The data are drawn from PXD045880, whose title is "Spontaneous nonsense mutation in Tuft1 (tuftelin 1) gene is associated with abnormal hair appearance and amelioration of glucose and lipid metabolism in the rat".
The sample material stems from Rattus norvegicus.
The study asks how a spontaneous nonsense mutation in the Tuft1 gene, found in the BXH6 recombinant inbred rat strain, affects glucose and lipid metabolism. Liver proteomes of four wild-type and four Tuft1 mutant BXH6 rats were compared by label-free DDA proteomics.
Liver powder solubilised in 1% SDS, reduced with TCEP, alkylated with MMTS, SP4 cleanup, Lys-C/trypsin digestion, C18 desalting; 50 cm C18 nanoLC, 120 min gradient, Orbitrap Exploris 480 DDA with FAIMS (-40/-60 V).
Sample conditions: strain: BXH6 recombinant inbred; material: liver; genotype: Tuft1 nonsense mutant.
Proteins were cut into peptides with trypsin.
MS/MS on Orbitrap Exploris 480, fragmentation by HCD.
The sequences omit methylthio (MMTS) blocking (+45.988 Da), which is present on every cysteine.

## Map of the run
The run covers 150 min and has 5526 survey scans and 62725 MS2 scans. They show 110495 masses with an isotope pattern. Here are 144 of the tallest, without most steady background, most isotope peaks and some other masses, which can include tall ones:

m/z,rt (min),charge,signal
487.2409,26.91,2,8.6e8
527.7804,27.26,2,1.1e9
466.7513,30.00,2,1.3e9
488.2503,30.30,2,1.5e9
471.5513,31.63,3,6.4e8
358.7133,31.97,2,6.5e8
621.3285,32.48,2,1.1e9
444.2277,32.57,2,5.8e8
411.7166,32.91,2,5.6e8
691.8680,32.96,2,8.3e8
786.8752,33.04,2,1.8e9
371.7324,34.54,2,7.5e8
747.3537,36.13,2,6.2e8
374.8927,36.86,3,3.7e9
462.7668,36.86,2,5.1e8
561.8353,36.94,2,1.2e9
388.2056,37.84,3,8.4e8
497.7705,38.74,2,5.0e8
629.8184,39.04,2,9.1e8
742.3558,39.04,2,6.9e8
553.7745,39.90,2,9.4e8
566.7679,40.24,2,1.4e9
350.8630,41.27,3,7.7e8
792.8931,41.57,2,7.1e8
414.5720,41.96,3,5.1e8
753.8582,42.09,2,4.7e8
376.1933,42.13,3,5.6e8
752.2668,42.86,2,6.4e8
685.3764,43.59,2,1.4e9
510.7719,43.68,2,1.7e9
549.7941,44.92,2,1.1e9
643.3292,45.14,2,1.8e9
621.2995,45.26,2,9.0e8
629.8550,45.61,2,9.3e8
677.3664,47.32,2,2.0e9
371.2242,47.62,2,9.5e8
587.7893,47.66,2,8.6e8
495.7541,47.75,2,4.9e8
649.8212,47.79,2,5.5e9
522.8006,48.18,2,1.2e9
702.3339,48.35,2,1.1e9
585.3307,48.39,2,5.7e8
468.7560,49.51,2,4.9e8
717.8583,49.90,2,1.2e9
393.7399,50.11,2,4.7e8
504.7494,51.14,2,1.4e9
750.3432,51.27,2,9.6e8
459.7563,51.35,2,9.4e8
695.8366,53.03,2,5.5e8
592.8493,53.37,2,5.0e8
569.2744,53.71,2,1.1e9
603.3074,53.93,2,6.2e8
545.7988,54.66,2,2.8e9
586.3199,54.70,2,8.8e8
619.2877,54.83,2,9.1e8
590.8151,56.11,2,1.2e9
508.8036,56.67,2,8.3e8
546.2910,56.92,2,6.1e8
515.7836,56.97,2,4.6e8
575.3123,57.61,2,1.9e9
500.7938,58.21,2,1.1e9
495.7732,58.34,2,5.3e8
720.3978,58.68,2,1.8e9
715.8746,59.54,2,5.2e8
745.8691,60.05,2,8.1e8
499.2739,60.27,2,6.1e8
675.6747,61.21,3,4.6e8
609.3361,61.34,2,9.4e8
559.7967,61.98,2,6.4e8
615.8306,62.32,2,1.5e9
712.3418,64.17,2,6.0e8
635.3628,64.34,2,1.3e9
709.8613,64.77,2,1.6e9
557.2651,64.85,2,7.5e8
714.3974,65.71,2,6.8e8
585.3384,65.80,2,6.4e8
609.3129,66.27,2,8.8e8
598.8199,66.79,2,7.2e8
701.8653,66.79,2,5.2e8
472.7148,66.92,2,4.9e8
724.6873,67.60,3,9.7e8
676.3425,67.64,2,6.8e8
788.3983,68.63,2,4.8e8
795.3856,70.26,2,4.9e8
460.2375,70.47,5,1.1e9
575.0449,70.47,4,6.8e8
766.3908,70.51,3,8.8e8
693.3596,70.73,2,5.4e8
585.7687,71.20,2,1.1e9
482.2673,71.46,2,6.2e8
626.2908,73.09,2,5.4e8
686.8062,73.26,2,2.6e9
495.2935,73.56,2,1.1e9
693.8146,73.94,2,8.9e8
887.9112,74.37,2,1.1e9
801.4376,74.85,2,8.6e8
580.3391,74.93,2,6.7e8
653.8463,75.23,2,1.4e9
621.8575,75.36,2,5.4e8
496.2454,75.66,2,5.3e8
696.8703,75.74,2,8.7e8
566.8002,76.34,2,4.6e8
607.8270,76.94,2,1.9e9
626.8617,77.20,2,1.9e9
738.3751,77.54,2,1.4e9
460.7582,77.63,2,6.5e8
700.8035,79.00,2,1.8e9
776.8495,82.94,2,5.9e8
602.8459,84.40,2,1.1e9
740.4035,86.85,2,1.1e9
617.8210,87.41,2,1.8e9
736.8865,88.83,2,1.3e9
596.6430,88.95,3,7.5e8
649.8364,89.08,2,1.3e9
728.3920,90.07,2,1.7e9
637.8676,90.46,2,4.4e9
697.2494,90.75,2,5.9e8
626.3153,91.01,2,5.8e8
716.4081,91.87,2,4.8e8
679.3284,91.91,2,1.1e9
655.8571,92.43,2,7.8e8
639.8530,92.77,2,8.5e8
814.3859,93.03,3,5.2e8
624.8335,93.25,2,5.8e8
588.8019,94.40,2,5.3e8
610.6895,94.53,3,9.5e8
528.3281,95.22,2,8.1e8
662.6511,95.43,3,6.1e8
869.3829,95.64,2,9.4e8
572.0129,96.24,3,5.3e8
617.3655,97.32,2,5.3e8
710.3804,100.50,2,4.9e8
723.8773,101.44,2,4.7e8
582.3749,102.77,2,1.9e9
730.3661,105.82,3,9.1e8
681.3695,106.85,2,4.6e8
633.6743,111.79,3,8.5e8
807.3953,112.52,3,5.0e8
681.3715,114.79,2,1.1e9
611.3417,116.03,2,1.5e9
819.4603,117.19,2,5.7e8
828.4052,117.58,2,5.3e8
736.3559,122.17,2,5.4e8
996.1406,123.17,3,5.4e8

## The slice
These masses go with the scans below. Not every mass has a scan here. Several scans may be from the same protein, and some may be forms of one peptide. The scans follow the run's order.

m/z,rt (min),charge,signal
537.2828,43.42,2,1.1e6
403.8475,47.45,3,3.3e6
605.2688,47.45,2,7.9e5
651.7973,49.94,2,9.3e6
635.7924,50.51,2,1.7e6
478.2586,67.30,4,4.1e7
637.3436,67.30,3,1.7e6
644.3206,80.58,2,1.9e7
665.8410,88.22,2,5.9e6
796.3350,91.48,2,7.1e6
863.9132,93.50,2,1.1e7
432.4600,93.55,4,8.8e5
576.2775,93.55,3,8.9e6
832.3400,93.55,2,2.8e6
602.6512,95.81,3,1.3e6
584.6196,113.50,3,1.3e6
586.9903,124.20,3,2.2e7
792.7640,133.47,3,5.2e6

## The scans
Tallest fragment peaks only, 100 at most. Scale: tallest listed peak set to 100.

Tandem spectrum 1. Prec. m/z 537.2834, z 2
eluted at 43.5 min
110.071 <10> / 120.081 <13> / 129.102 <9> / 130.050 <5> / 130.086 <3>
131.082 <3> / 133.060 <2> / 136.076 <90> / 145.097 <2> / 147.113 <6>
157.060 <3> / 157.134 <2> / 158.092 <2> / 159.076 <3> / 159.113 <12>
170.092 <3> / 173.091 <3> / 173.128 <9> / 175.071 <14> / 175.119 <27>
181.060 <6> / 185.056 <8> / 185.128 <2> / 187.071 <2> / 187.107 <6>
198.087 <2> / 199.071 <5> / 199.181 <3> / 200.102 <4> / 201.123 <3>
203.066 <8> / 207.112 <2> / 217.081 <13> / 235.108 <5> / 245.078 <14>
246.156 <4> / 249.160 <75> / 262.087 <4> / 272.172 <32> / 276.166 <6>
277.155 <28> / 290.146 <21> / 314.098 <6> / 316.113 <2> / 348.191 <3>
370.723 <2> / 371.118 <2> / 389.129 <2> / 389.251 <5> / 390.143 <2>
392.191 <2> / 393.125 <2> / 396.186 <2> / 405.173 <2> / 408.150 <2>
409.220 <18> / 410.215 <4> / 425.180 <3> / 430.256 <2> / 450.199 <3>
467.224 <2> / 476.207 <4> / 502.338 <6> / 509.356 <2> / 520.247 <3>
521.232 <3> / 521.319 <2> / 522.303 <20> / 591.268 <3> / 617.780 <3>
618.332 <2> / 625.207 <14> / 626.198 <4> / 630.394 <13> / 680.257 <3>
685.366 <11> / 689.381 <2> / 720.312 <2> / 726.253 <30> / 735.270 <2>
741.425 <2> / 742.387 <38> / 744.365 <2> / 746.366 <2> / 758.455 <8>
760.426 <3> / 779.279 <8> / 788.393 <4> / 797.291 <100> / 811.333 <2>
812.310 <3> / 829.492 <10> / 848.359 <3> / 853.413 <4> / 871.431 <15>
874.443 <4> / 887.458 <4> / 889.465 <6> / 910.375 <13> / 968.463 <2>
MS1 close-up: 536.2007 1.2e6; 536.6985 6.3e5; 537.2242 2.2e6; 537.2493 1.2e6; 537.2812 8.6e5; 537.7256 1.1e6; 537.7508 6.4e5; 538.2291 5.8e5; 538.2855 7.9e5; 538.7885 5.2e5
Top hit: DEAQQLITR
Confidence: good
Protein: Growth factor receptor-bound protein 14 (Grb14, O88900)
Matched peaks:
158.09,y1-NH3
175.12,y1
217.08,a2
245.08,b2
276.17,y2
316.11,b3
370.72,y6-H2O++
389.25,y3
502.34,y4
630.39,y5
741.43,y6-NH3
758.46,y6
829.49,y7

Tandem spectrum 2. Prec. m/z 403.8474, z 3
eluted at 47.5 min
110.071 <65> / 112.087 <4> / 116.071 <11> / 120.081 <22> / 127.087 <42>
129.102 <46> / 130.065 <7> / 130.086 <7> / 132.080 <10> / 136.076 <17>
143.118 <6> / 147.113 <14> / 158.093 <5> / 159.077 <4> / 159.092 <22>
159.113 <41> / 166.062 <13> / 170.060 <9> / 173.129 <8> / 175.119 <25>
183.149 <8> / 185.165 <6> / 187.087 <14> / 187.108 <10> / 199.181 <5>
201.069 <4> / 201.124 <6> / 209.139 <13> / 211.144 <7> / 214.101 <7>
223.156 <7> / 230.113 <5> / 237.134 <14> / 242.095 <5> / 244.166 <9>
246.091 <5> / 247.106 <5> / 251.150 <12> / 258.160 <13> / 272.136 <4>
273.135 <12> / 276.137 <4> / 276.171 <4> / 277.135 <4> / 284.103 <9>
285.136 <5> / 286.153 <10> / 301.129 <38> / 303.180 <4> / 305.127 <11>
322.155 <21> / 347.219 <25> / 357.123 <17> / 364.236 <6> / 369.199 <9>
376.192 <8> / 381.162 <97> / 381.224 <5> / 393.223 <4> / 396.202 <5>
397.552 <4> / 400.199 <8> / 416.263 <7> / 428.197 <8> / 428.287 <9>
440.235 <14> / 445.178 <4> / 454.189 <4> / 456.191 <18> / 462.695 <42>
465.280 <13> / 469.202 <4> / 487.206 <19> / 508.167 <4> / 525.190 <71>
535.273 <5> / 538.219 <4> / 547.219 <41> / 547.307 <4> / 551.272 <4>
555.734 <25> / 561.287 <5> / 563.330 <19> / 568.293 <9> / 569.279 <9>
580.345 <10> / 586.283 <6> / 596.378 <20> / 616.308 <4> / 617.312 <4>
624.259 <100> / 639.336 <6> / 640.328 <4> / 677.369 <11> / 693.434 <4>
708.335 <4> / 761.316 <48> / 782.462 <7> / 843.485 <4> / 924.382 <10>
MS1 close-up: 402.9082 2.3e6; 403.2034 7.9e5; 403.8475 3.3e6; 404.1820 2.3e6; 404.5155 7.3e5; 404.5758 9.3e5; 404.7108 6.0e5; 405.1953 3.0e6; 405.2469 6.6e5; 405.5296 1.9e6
Top hit: VWYHVCSNR
Confidence: firm
Protein: ATP-dependent RNA helicase DDX1 (Ddx1, Q641Y8)
Matched peaks:
110.07,H immonium
112.09,R-NH3 immonium
136.08,Y immonium
158.09,y1-NH3
159.09,W immonium
175.12,y1
209.14,internal HV-CO
237.13,internal HV
258.16,a2
272.14,y2-NH3
273.14,internal YH-CO
286.15,b2
301.13,internal YH
376.19,y3
381.16,y6++
400.20,internal YHV
462.70,y7++
487.21,internal WYH
508.17,y4-NH3
525.19,y4
547.22,y8-NH3++
555.73,y8++
586.28,b4
624.26,y5
761.32,y6
924.38,y7

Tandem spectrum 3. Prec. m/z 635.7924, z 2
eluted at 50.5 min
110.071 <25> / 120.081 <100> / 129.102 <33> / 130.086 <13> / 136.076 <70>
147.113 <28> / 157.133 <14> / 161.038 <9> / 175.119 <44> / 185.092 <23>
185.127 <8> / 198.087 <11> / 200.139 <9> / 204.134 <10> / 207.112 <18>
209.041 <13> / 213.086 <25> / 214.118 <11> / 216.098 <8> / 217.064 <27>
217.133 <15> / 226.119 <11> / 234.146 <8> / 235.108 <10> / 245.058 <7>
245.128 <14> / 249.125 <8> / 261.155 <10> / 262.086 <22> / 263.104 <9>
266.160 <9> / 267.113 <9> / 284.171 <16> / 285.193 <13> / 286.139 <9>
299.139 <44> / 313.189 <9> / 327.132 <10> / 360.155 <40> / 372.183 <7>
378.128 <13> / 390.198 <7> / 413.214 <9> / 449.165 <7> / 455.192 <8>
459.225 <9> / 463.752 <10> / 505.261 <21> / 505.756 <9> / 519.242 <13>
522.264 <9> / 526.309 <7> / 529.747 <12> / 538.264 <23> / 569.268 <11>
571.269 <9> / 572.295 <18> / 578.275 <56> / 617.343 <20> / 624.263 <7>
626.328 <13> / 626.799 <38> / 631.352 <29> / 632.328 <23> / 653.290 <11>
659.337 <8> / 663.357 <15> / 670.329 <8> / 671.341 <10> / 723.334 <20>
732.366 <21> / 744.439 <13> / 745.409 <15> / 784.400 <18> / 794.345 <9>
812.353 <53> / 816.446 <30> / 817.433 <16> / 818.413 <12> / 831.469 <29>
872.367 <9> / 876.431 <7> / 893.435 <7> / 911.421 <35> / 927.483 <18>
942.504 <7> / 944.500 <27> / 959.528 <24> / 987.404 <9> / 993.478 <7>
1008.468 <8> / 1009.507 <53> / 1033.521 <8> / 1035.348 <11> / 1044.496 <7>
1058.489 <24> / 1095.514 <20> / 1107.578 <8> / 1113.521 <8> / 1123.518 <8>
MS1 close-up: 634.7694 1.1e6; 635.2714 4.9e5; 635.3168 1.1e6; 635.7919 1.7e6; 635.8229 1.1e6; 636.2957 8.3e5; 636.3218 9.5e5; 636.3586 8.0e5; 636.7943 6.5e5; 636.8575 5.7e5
Top hit: DPFVCHIEHK
Confidence: firm
Protein: Zinc-alpha-2-glycoprotein (Azgp1, Q63678)
Matched peaks:
110.07,H immonium
120.08,F immonium
129.10,y1-H2O
130.09,y1-NH3
147.11,y1
185.09,a2
213.09,b2
266.16,y2-H2O
284.17,y2
360.16,b3
413.21,y3
459.23,b4
529.75,y8++
569.27,y9-H2O++
578.28,y9++
663.36,y5
794.35,y6-H2O
812.35,y6
911.42,y7
987.40,b8
1058.49,y8
Looks chimeric with: VGGVQSLGGTGALR (2+, m/z 636.36): y1 175.12, b3 214.12, b4 313.19, y7 631.35, y8 744.44, y9 831.47, y10 959.53

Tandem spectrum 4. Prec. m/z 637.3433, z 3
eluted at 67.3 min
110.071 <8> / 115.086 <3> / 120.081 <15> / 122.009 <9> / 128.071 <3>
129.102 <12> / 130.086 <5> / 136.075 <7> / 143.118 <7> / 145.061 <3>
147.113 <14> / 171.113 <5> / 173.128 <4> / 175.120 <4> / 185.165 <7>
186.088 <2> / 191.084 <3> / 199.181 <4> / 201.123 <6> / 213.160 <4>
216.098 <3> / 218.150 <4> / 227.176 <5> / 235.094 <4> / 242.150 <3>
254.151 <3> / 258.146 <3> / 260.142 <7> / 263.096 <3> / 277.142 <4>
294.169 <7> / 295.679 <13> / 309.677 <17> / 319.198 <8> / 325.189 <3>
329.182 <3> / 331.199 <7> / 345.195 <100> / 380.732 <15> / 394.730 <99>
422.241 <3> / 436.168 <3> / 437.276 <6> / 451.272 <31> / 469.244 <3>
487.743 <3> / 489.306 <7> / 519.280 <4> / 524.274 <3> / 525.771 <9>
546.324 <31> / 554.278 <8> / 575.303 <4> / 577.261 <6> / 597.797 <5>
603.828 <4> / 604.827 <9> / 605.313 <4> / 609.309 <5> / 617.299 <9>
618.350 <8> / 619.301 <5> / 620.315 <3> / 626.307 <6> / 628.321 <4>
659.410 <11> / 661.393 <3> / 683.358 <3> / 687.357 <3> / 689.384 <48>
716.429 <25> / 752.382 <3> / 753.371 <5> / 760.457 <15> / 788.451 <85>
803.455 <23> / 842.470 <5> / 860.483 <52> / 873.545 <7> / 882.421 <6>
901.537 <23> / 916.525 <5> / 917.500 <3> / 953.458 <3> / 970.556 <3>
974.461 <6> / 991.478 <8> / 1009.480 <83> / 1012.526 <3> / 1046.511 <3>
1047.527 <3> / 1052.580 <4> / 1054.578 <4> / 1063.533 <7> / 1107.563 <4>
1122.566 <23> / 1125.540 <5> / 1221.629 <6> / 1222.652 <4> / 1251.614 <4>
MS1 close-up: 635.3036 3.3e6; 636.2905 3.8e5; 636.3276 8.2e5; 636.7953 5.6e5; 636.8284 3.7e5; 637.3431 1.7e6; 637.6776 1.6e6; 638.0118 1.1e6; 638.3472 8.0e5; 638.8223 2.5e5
Top hit: HRPQVAVICGSGLGGLTAK
Confidence: firm
Protein: Purine nucleoside phosphorylase (Pnp, P85973)
Matched peaks:
110.07,H immonium
129.10,y1-H2O
130.09,y1-NH3
143.12,internal VA-CO
145.06,internal GS
147.11,y1
171.11,internal VA
185.17,internal VI-CO
201.12,y2-NH3
213.16,internal VI
218.15,y2
258.15,internal SGL
260.14,b4++
277.14,b2-NH3
294.17,b2
309.68,b5++
319.20,y3
325.19,internal PQV
329.18,internal GGLT
345.20,b6++
394.73,b7++
451.27,b8++
489.31,y5
519.28,b4
525.77,b9++
546.32,y6
554.28,b10++
597.80,b11++
617.30,b12-H2O++
618.35,b5
626.31,b12++
659.41,y7
661.39,a6
689.38,b6
716.43,y8
760.46,a7
788.45,b7
803.46,y9
842.47,y10-H2O
860.48,y10
873.55,a8
901.54,b8
991.48,y11-H2O
1009.48,y11
1107.56,b10
1122.57,y12
1221.63,y13
1251.61,b12

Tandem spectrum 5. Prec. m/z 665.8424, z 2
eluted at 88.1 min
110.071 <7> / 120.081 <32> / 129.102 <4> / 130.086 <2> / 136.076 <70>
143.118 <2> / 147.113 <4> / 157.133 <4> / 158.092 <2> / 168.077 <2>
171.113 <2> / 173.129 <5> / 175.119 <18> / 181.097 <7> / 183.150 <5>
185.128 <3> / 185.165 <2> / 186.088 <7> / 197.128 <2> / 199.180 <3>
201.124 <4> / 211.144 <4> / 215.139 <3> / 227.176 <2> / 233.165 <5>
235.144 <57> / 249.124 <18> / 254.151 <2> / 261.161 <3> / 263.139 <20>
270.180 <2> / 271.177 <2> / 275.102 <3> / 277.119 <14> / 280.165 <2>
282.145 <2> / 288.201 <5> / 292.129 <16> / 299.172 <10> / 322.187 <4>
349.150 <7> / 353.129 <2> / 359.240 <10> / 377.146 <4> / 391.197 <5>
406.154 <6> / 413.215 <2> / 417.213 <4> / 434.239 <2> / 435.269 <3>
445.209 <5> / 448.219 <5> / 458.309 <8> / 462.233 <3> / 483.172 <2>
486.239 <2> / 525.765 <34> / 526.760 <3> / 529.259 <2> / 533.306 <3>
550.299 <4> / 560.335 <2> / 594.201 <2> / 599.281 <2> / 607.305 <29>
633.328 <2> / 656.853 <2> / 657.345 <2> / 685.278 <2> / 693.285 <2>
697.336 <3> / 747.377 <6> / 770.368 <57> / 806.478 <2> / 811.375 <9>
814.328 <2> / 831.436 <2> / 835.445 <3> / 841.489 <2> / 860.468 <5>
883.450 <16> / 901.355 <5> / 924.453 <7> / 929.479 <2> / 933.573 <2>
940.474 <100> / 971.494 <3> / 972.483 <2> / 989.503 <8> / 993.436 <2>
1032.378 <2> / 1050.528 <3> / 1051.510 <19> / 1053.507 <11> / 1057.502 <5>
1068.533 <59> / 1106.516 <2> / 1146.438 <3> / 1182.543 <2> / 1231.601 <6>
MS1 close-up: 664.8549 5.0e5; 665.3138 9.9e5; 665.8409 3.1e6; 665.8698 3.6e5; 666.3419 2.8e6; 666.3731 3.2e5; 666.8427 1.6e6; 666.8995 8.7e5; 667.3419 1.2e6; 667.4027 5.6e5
Top hit: VYQGLYCVAIR
Confidence: good
Protein: 26S proteasome non-ATPase regulatory subunit 6 (Psmd6, Q6PCT9)
Matched peaks:
136.08,Y immonium
143.12,internal GL-CO
157.13,internal AI-CO
158.09,y1-NH3
171.11,internal GL
175.12,y1
185.13,internal AI
186.09,internal QG
235.14,a2
263.14,b2
271.18,y2-NH3
288.20,y2
292.13,internal YQ
299.17,internal QGL
349.15,internal YQG
359.24,y3
391.20,b3
448.22,b4
458.31,y4
462.23,internal YQGL
483.17,internal GLYC
607.31,y5
770.37,y6
883.45,y7
940.47,y8
1051.51,y9-NH3
1068.53,y9
1231.60,y10
Looks chimeric with: FEELNM(ox)DLFR (2+, m/z 665.31): b2 277.12, y2 322.19, y3 435.27, y4 550.30, y5 697.34, y6 811.38, y8 1053.51, y9 1182.54

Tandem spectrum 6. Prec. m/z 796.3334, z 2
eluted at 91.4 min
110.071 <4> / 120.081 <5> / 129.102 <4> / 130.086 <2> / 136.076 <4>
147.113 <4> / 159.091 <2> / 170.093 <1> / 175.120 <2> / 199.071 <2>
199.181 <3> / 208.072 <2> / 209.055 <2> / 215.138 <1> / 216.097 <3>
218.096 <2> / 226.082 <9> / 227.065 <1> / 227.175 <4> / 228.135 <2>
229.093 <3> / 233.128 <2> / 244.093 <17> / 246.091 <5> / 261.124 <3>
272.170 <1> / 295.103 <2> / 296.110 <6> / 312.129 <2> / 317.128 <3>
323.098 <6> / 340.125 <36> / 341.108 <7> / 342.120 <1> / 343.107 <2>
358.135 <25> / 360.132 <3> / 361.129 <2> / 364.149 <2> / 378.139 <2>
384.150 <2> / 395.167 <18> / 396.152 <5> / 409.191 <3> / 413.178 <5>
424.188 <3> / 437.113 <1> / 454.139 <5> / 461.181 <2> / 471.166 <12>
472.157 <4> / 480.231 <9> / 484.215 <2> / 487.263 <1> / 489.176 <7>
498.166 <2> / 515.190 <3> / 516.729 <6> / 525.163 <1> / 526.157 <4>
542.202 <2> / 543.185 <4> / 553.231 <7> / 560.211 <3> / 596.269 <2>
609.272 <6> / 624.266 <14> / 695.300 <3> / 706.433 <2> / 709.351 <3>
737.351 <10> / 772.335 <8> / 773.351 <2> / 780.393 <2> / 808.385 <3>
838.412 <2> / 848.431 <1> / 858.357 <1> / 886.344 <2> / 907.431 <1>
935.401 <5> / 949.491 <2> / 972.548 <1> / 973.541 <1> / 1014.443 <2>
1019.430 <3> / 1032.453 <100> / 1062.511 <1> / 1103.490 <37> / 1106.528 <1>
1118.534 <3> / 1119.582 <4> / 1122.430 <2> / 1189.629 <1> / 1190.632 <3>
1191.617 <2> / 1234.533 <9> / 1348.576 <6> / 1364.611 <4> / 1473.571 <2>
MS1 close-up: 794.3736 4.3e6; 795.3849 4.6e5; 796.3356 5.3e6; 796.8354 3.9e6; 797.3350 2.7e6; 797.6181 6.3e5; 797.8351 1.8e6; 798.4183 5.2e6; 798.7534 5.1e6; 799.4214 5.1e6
Top hit: ENNMAPYYEALCK
Confidence: firm
Protein: 26S proteasome non-ATPase regulatory subunit 6 (Psmd6, Q6PCT9)
Matched peaks:
129.10,y1-H2O
130.09,y1-NH3
136.08,Y immonium
147.11,y1
216.10,a2
218.10,internal NM-CO
226.08,b2-H2O
227.07,b2-NH3
229.09,internal NN
233.13,internal PY-CO
244.09,b2
246.09,internal NM
261.12,internal PY
296.11,y2
317.13,internal NMA
340.13,b3-H2O
341.11,b3-NH3
358.14,b3
360.13,internal NNM
364.15,internal YEA
409.19,y3
424.19,internal PYY
461.18,a4
471.17,b4-H2O
480.23,y4
489.18,b4
516.73,y8++
542.20,b5-H2O
543.19,b5-NH3
553.23,internal PYYE
560.21,b5
609.27,y5
624.27,internal PYYEA
737.35,internal PYYEAL
772.34,y6
935.40,y7
1014.44,y8-H2O
1032.45,y8
1103.49,y9
1234.53,y10
1348.58,y11

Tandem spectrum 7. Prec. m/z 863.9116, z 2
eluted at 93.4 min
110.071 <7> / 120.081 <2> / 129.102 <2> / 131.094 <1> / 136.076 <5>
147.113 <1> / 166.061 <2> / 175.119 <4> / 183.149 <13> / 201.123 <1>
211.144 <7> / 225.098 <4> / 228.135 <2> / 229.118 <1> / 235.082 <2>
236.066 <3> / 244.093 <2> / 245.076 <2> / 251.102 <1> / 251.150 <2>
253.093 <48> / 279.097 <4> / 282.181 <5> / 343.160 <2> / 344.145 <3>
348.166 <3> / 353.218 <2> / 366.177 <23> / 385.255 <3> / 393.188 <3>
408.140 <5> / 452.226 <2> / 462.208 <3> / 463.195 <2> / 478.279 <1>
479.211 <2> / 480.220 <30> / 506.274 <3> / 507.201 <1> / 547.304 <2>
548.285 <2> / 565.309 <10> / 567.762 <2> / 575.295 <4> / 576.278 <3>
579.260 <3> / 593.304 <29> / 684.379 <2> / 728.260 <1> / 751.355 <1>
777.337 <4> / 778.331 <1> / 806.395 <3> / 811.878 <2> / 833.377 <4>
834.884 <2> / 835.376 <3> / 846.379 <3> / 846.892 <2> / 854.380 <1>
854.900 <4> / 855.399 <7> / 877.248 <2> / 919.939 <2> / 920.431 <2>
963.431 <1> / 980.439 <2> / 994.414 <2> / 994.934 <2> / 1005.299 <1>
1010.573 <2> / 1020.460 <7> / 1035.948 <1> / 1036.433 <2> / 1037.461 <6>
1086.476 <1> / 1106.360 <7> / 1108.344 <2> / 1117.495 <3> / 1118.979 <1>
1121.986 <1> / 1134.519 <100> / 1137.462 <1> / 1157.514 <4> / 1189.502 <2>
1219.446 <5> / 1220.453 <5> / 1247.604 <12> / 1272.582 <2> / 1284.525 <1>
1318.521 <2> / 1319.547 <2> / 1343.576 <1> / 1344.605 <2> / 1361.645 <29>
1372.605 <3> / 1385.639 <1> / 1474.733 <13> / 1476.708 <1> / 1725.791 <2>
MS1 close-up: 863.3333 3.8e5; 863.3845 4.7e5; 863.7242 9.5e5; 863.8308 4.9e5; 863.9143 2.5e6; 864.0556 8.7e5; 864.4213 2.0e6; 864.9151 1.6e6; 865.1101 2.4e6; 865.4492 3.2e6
Top hit: DHINLPGFCGQNPLR
Confidence: firm
Protein: Purine nucleoside phosphorylase (Pnp, P85973)
Matched peaks:
110.07,H immonium
120.08,F immonium
175.12,y1
183.15,internal LP-CO
211.14,internal LP
225.10,a2
228.14,internal IN
235.08,b2-H2O
251.15,internal HI
253.09,b2
348.17,b3-H2O
366.18,b3
385.26,y3
452.23,a4
462.21,b4-H2O
463.20,b4-NH3
478.28,internal HINL
480.22,b4
565.31,a5
567.76,y10++
575.30,b5-H2O
576.28,b5-NH3
593.30,b5
684.38,y6
806.40,y14++
833.38,y7
854.90,p-H2O++
855.40,p-NH3++
980.44,y8
1037.46,y9
1117.50,y10-NH3
1134.52,y10
1247.60,y11
1361.65,y12
1474.73,y13

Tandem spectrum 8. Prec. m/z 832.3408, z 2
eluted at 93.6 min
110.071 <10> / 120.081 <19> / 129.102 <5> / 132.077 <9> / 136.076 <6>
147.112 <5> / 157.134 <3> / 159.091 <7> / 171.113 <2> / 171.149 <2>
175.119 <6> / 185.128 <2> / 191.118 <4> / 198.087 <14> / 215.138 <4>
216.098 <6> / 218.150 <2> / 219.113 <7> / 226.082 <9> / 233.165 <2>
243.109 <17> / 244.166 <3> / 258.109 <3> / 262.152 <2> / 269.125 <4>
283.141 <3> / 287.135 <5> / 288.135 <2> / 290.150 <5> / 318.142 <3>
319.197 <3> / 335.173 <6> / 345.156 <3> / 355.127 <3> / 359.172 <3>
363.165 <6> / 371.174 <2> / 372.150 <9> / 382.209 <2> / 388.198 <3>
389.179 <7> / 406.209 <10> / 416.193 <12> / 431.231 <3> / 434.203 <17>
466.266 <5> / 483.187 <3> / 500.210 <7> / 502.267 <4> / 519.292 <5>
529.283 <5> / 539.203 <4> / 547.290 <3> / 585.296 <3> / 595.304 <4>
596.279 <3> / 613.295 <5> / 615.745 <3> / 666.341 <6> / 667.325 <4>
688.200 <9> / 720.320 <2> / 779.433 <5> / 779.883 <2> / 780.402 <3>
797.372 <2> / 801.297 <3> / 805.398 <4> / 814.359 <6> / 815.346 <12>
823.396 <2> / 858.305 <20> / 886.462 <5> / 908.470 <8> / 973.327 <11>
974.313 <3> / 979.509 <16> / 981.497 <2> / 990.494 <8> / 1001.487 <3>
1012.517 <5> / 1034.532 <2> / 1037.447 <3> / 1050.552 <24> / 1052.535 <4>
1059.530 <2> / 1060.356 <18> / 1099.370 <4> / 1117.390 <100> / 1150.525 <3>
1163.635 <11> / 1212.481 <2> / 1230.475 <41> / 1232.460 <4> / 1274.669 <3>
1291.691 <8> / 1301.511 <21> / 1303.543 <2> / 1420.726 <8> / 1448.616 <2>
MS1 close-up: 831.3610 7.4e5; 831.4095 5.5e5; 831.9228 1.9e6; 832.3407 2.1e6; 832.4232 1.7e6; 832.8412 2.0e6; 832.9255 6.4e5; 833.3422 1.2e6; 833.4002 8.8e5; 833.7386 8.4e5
Top hit: GSAFAIGSDGLCCQSR
Confidence: firm
Protein: ATP-dependent RNA helicase DDX1 (Ddx1, Q641Y8)
Matched peaks:
120.08,F immonium
157.13,internal AI-CO
171.11,internal IG
175.12,y1
185.13,internal AI
191.12,internal AF-CO
198.09,b3-H2O
216.10,b3
219.11,internal AF
262.15,y2
290.15,internal AFA
335.17,a4
345.16,b4-H2O
363.17,b4
406.21,a5
416.19,b5-H2O
434.20,b5
519.29,a6
529.28,b6-H2O
539.20,y4
547.29,b6
615.75,y11++
688.20,y5
801.30,y6
858.31,y7
973.33,y8
1060.36,y9
1099.37,y10-H2O
1117.39,y10
1212.48,y11-H2O
1230.48,y11
1301.51,y12
Looks chimeric with: NQEQLAAELAEFTAK (2+, m/z 831.92): y1 147.11, y2 218.15, b2 243.11, y3 319.20, b3 372.15, y4 466.27, b4 500.21, y5 595.30, b5 613.30, y6 666.34, y7 779.43, y8 908.47, y9 979.51, y10 1050.55, y11 1163.64, y12 1291.69, y13 1420.73

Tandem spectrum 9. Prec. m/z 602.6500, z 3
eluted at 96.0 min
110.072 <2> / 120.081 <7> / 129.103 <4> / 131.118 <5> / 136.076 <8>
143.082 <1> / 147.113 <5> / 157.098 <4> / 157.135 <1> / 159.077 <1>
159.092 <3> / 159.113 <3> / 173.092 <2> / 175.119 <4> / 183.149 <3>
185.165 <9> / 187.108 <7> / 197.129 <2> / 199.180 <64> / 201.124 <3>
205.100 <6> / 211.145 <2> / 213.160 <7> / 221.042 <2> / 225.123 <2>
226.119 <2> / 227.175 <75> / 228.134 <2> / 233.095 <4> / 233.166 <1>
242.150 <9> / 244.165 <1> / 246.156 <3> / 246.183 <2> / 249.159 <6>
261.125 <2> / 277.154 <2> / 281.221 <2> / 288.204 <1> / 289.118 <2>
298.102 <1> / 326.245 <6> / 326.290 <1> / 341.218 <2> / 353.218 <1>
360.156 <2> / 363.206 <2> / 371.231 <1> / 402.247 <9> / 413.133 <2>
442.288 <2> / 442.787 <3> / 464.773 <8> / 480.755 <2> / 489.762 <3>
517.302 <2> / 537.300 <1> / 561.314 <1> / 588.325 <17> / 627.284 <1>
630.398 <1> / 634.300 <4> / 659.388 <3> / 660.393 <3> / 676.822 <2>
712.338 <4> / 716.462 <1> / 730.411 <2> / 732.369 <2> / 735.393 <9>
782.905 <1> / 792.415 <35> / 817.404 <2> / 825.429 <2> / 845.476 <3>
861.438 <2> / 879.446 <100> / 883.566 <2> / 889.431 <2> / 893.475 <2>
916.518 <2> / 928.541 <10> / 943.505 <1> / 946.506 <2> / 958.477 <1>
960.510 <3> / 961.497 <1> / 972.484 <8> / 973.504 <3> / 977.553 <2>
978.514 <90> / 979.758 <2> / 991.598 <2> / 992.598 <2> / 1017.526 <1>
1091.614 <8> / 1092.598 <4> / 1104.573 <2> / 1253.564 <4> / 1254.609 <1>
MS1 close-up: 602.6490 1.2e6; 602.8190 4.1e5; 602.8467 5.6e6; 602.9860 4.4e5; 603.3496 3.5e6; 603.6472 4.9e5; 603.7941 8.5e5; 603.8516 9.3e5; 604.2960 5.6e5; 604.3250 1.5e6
Top hit: LQVIVCSATLHSFDVK
Confidence: good
Protein: ATP-dependent RNA helicase DDX1 (Ddx1, Q641Y8)
Matched peaks:
110.07,H immonium
120.08,F immonium
129.10,y1-H2O
147.11,y1
225.12,b2-NH3
242.15,b2
246.18,y2
341.22,b3
627.28,y11++
676.82,y12++
732.37,y6
782.91,y14++
946.51,y8
961.50,b9
1017.53,y9
1104.57,y10
1253.56,y11
Looks chimeric with: LLVSGFWGVAR (2+, m/z 602.85): y1 175.12, b2 227.18, y2 246.16, b3 326.25, y4 402.25, y5 588.33, y6 735.39, y7 792.42, y8 879.45, y9 978.51

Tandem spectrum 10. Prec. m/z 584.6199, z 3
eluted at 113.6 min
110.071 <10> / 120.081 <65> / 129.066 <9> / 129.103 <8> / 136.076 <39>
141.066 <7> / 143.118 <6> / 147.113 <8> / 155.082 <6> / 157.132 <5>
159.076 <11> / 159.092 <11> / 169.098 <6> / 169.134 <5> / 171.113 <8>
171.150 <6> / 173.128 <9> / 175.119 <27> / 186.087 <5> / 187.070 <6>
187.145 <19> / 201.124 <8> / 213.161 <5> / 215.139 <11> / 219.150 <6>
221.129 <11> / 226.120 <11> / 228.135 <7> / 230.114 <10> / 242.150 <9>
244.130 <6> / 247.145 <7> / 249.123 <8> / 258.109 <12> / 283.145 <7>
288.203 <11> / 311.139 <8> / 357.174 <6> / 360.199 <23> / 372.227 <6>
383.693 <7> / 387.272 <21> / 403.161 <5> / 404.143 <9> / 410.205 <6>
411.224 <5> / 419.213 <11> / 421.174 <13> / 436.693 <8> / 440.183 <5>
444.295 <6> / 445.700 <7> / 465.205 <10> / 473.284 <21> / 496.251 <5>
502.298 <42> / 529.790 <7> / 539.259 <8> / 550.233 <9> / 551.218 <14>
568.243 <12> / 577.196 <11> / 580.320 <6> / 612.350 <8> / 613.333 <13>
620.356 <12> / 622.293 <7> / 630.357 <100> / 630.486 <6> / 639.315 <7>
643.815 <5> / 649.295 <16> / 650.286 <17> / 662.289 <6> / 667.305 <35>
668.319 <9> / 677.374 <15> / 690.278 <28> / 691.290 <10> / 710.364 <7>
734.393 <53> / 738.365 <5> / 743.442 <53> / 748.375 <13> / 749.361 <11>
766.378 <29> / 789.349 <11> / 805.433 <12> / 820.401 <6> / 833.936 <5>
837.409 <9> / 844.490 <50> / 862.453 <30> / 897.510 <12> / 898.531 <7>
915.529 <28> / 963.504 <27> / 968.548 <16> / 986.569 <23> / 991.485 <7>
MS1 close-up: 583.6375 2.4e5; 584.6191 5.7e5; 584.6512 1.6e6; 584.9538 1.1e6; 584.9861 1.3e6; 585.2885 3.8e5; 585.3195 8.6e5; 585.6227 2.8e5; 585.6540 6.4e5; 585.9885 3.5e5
Top hit: PGWSCLVTGAGGFLGQR
Confidence: firm
Protein: NADPH-dependent 3-keto-steroid reductase Hsd3b5 (Hsd3b5, P27364) (or a close relative)
Matched peaks:
120.08,F immonium
155.08,b2
159.09,W immonium
175.12,y1
186.09,internal GAG
230.11,internal TGA
360.20,y3
473.28,y4
577.20,b5
620.36,y5
677.37,y6
690.28,b6
734.39,y7
789.35,b7
805.43,y8
862.45,y9
963.50,y10
Looks chimeric with: QEYFVVAATLQDVIR (3+, m/z 584.65): b2 258.11, y2 288.20, y3 387.27, b3 421.17, y4 502.30, b4 568.24, y5 630.36, y6 743.44, b6 766.38, y7 844.49, y8 915.53, y9 986.57

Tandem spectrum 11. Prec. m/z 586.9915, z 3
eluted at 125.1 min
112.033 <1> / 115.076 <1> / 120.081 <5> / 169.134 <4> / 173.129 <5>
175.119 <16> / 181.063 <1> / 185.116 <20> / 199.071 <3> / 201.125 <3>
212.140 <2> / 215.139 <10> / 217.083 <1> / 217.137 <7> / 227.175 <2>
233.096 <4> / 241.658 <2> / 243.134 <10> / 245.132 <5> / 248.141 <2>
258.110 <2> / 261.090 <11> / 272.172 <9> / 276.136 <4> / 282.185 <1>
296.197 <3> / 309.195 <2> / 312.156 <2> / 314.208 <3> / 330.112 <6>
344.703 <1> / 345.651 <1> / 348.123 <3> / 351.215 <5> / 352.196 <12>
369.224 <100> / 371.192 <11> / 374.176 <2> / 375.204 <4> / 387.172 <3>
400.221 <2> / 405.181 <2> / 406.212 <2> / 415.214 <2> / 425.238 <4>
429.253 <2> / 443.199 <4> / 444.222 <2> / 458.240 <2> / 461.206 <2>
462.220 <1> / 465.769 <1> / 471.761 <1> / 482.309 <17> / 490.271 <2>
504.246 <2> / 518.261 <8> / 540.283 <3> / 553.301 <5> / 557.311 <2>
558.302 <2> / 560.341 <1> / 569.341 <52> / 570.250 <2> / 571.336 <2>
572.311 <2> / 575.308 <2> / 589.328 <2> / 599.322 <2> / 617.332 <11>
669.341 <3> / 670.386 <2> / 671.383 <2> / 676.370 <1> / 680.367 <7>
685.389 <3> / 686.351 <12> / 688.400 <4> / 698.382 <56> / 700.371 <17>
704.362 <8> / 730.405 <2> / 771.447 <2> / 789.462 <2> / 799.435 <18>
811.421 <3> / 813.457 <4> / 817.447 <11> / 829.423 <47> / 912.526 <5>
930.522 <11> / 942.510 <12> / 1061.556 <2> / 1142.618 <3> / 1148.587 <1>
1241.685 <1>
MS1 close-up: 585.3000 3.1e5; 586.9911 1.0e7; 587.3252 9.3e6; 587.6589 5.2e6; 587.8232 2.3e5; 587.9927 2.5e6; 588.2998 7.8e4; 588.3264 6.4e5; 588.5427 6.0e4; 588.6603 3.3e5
Top hit: LEQFVSILMESIPPR
Confidence: firm
Protein: Purine nucleoside phosphorylase (Pnp, P85973)
Matched peaks:
120.08,F immonium
173.13,internal SI-CO
175.12,y1
185.12,y3++
199.07,internal ES-H2O
201.13,internal SI
215.14,a2
217.08,internal ES
217.14,internal LM-CO
227.18,internal IL
233.10,internal ME-CO
241.66,y4++
243.13,b2
245.13,internal LM
248.14,internal QF-CO
258.11,internal EQ
261.09,internal ME
272.17,y2
276.14,internal QF
296.20,internal SIL-H2O
314.21,internal SIL
330.11,internal MES-H2O
348.12,internal MES
351.22,y3-H2O
352.20,y3-NH3
369.22,y3
371.19,b3
374.18,internal LME
375.20,internal QFV
406.21,y7-H2O++
415.21,y7++
461.21,internal LMES
471.76,y8++
482.31,y4
504.25,internal EQFV
518.26,b4
569.34,y5
599.32,b5-H2O
617.33,b5
676.37,a6
680.37,y6-H2O
686.35,b6-H2O
698.38,y6
704.36,b6
799.44,b7-H2O
817.45,b7
829.42,y7
912.53,b8-H2O
930.52,b8
942.51,y8
1142.62,y10
1241.69,y11

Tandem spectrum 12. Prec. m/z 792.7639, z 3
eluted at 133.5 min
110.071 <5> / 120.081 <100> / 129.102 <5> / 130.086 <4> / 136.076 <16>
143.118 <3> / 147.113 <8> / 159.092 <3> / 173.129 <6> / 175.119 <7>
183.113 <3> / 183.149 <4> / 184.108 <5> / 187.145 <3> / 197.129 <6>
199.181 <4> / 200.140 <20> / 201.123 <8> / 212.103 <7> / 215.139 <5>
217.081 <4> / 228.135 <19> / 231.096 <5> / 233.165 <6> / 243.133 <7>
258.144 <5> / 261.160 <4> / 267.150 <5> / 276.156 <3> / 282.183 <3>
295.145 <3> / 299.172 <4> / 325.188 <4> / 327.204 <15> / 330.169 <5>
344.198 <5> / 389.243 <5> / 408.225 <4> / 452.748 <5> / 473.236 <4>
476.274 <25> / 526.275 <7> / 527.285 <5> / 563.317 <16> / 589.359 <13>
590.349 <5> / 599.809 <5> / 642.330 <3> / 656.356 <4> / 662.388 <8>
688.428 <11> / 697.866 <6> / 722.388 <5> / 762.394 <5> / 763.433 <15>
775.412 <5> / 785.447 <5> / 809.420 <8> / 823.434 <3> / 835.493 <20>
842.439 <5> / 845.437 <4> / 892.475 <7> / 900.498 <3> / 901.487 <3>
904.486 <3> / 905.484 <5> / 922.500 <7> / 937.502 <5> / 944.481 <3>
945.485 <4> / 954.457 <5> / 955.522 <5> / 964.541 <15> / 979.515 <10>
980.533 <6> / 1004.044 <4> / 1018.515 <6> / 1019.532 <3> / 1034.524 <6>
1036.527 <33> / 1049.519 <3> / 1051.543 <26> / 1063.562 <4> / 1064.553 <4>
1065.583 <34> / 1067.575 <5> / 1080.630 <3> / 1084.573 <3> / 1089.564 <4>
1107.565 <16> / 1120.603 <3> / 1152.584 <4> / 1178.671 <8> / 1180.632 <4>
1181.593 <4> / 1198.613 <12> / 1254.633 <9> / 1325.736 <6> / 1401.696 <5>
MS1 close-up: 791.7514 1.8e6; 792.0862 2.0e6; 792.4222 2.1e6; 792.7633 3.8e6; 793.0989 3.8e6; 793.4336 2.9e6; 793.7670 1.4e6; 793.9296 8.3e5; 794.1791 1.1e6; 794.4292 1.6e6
Top hit: NPPVNSLSLEFLTEFVISLEK
Confidence: firm
Protein: Enoyl-CoA delta isomerase 1, mitochondrial (Eci1, P23965)
Matched peaks:
120.08,F immonium
129.10,y1-H2O
130.09,y1-NH3
147.11,y1
173.13,internal SL-CO
183.11,internal SL-H2O
184.11,a2
187.15,internal LT-CO
197.13,internal PV
201.12,internal SL
212.10,b2
215.14,internal LT
233.17,internal FL-CO
243.13,internal LE
258.14,y2-H2O
261.16,internal FL
276.16,y2
330.17,internal SLE
389.24,y3
408.23,b4
476.27,y4
589.36,y5
688.43,y6
722.39,b7
809.42,b8
835.49,y7
904.49,b9-H2O
905.48,b9-NH3
922.50,b9
964.54,y8
1034.52,b10-NH3
1051.54,b10
1065.58,y9
1178.67,y10
1181.59,b11-NH3
1198.61,b11
1325.74,y11

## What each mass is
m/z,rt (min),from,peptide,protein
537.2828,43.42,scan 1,DEAQQLITR,Grb14
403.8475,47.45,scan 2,VWYHVCSNR,Ddx1
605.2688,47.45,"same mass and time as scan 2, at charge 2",VWYHVCSNR,Ddx1
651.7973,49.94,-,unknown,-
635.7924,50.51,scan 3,DPFVCHIEHK,Azgp1
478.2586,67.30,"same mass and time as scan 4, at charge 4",HRPQVAVICGSGLGGLTAK,Pnp
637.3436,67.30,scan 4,HRPQVAVICGSGLGGLTAK,Pnp
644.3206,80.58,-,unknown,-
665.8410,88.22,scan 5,VYQGLYCVAIR,Psmd6
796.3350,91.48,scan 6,ENNMAPYYEALCK,Psmd6
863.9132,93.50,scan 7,DHINLPGFCGQNPLR,Pnp
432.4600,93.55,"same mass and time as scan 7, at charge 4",DHINLPGFCGQNPLR,Pnp
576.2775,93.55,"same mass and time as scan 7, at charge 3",DHINLPGFCGQNPLR,Pnp
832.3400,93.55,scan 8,GSAFAIGSDGLCCQSR,Ddx1
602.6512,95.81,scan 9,LQVIVCSATLHSFDVK,Ddx1
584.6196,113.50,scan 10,PGWSCLVTGAGGFLGQR,Hsd3b5 (or a close relative)
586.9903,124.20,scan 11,LEQFVSILMESIPPR,Pnp
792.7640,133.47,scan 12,NPPVNSLSLEFLTEFVISLEK,Eci1

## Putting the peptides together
- Scans 2, 8 and 9: 3 peptides of ATP-dependent RNA helicase DDX1 (Ddx1, Q641Y8). These scans cover residues 99-114, 401-416 and 626-634 of its 740 residues.
- Scans 4, 7 and 11: 3 peptides of Purine nucleoside phosphorylase (Pnp, P85973). These scans cover residues 23-41, 134-148 and 271-285 of its 289 residues.
- Scans 5 and 6: 2 peptides of 26S proteasome non-ATPase regulatory subunit 6 (Psmd6, Q6PCT9). These scans cover residues 47-59 and 182-192 of its 389 residues.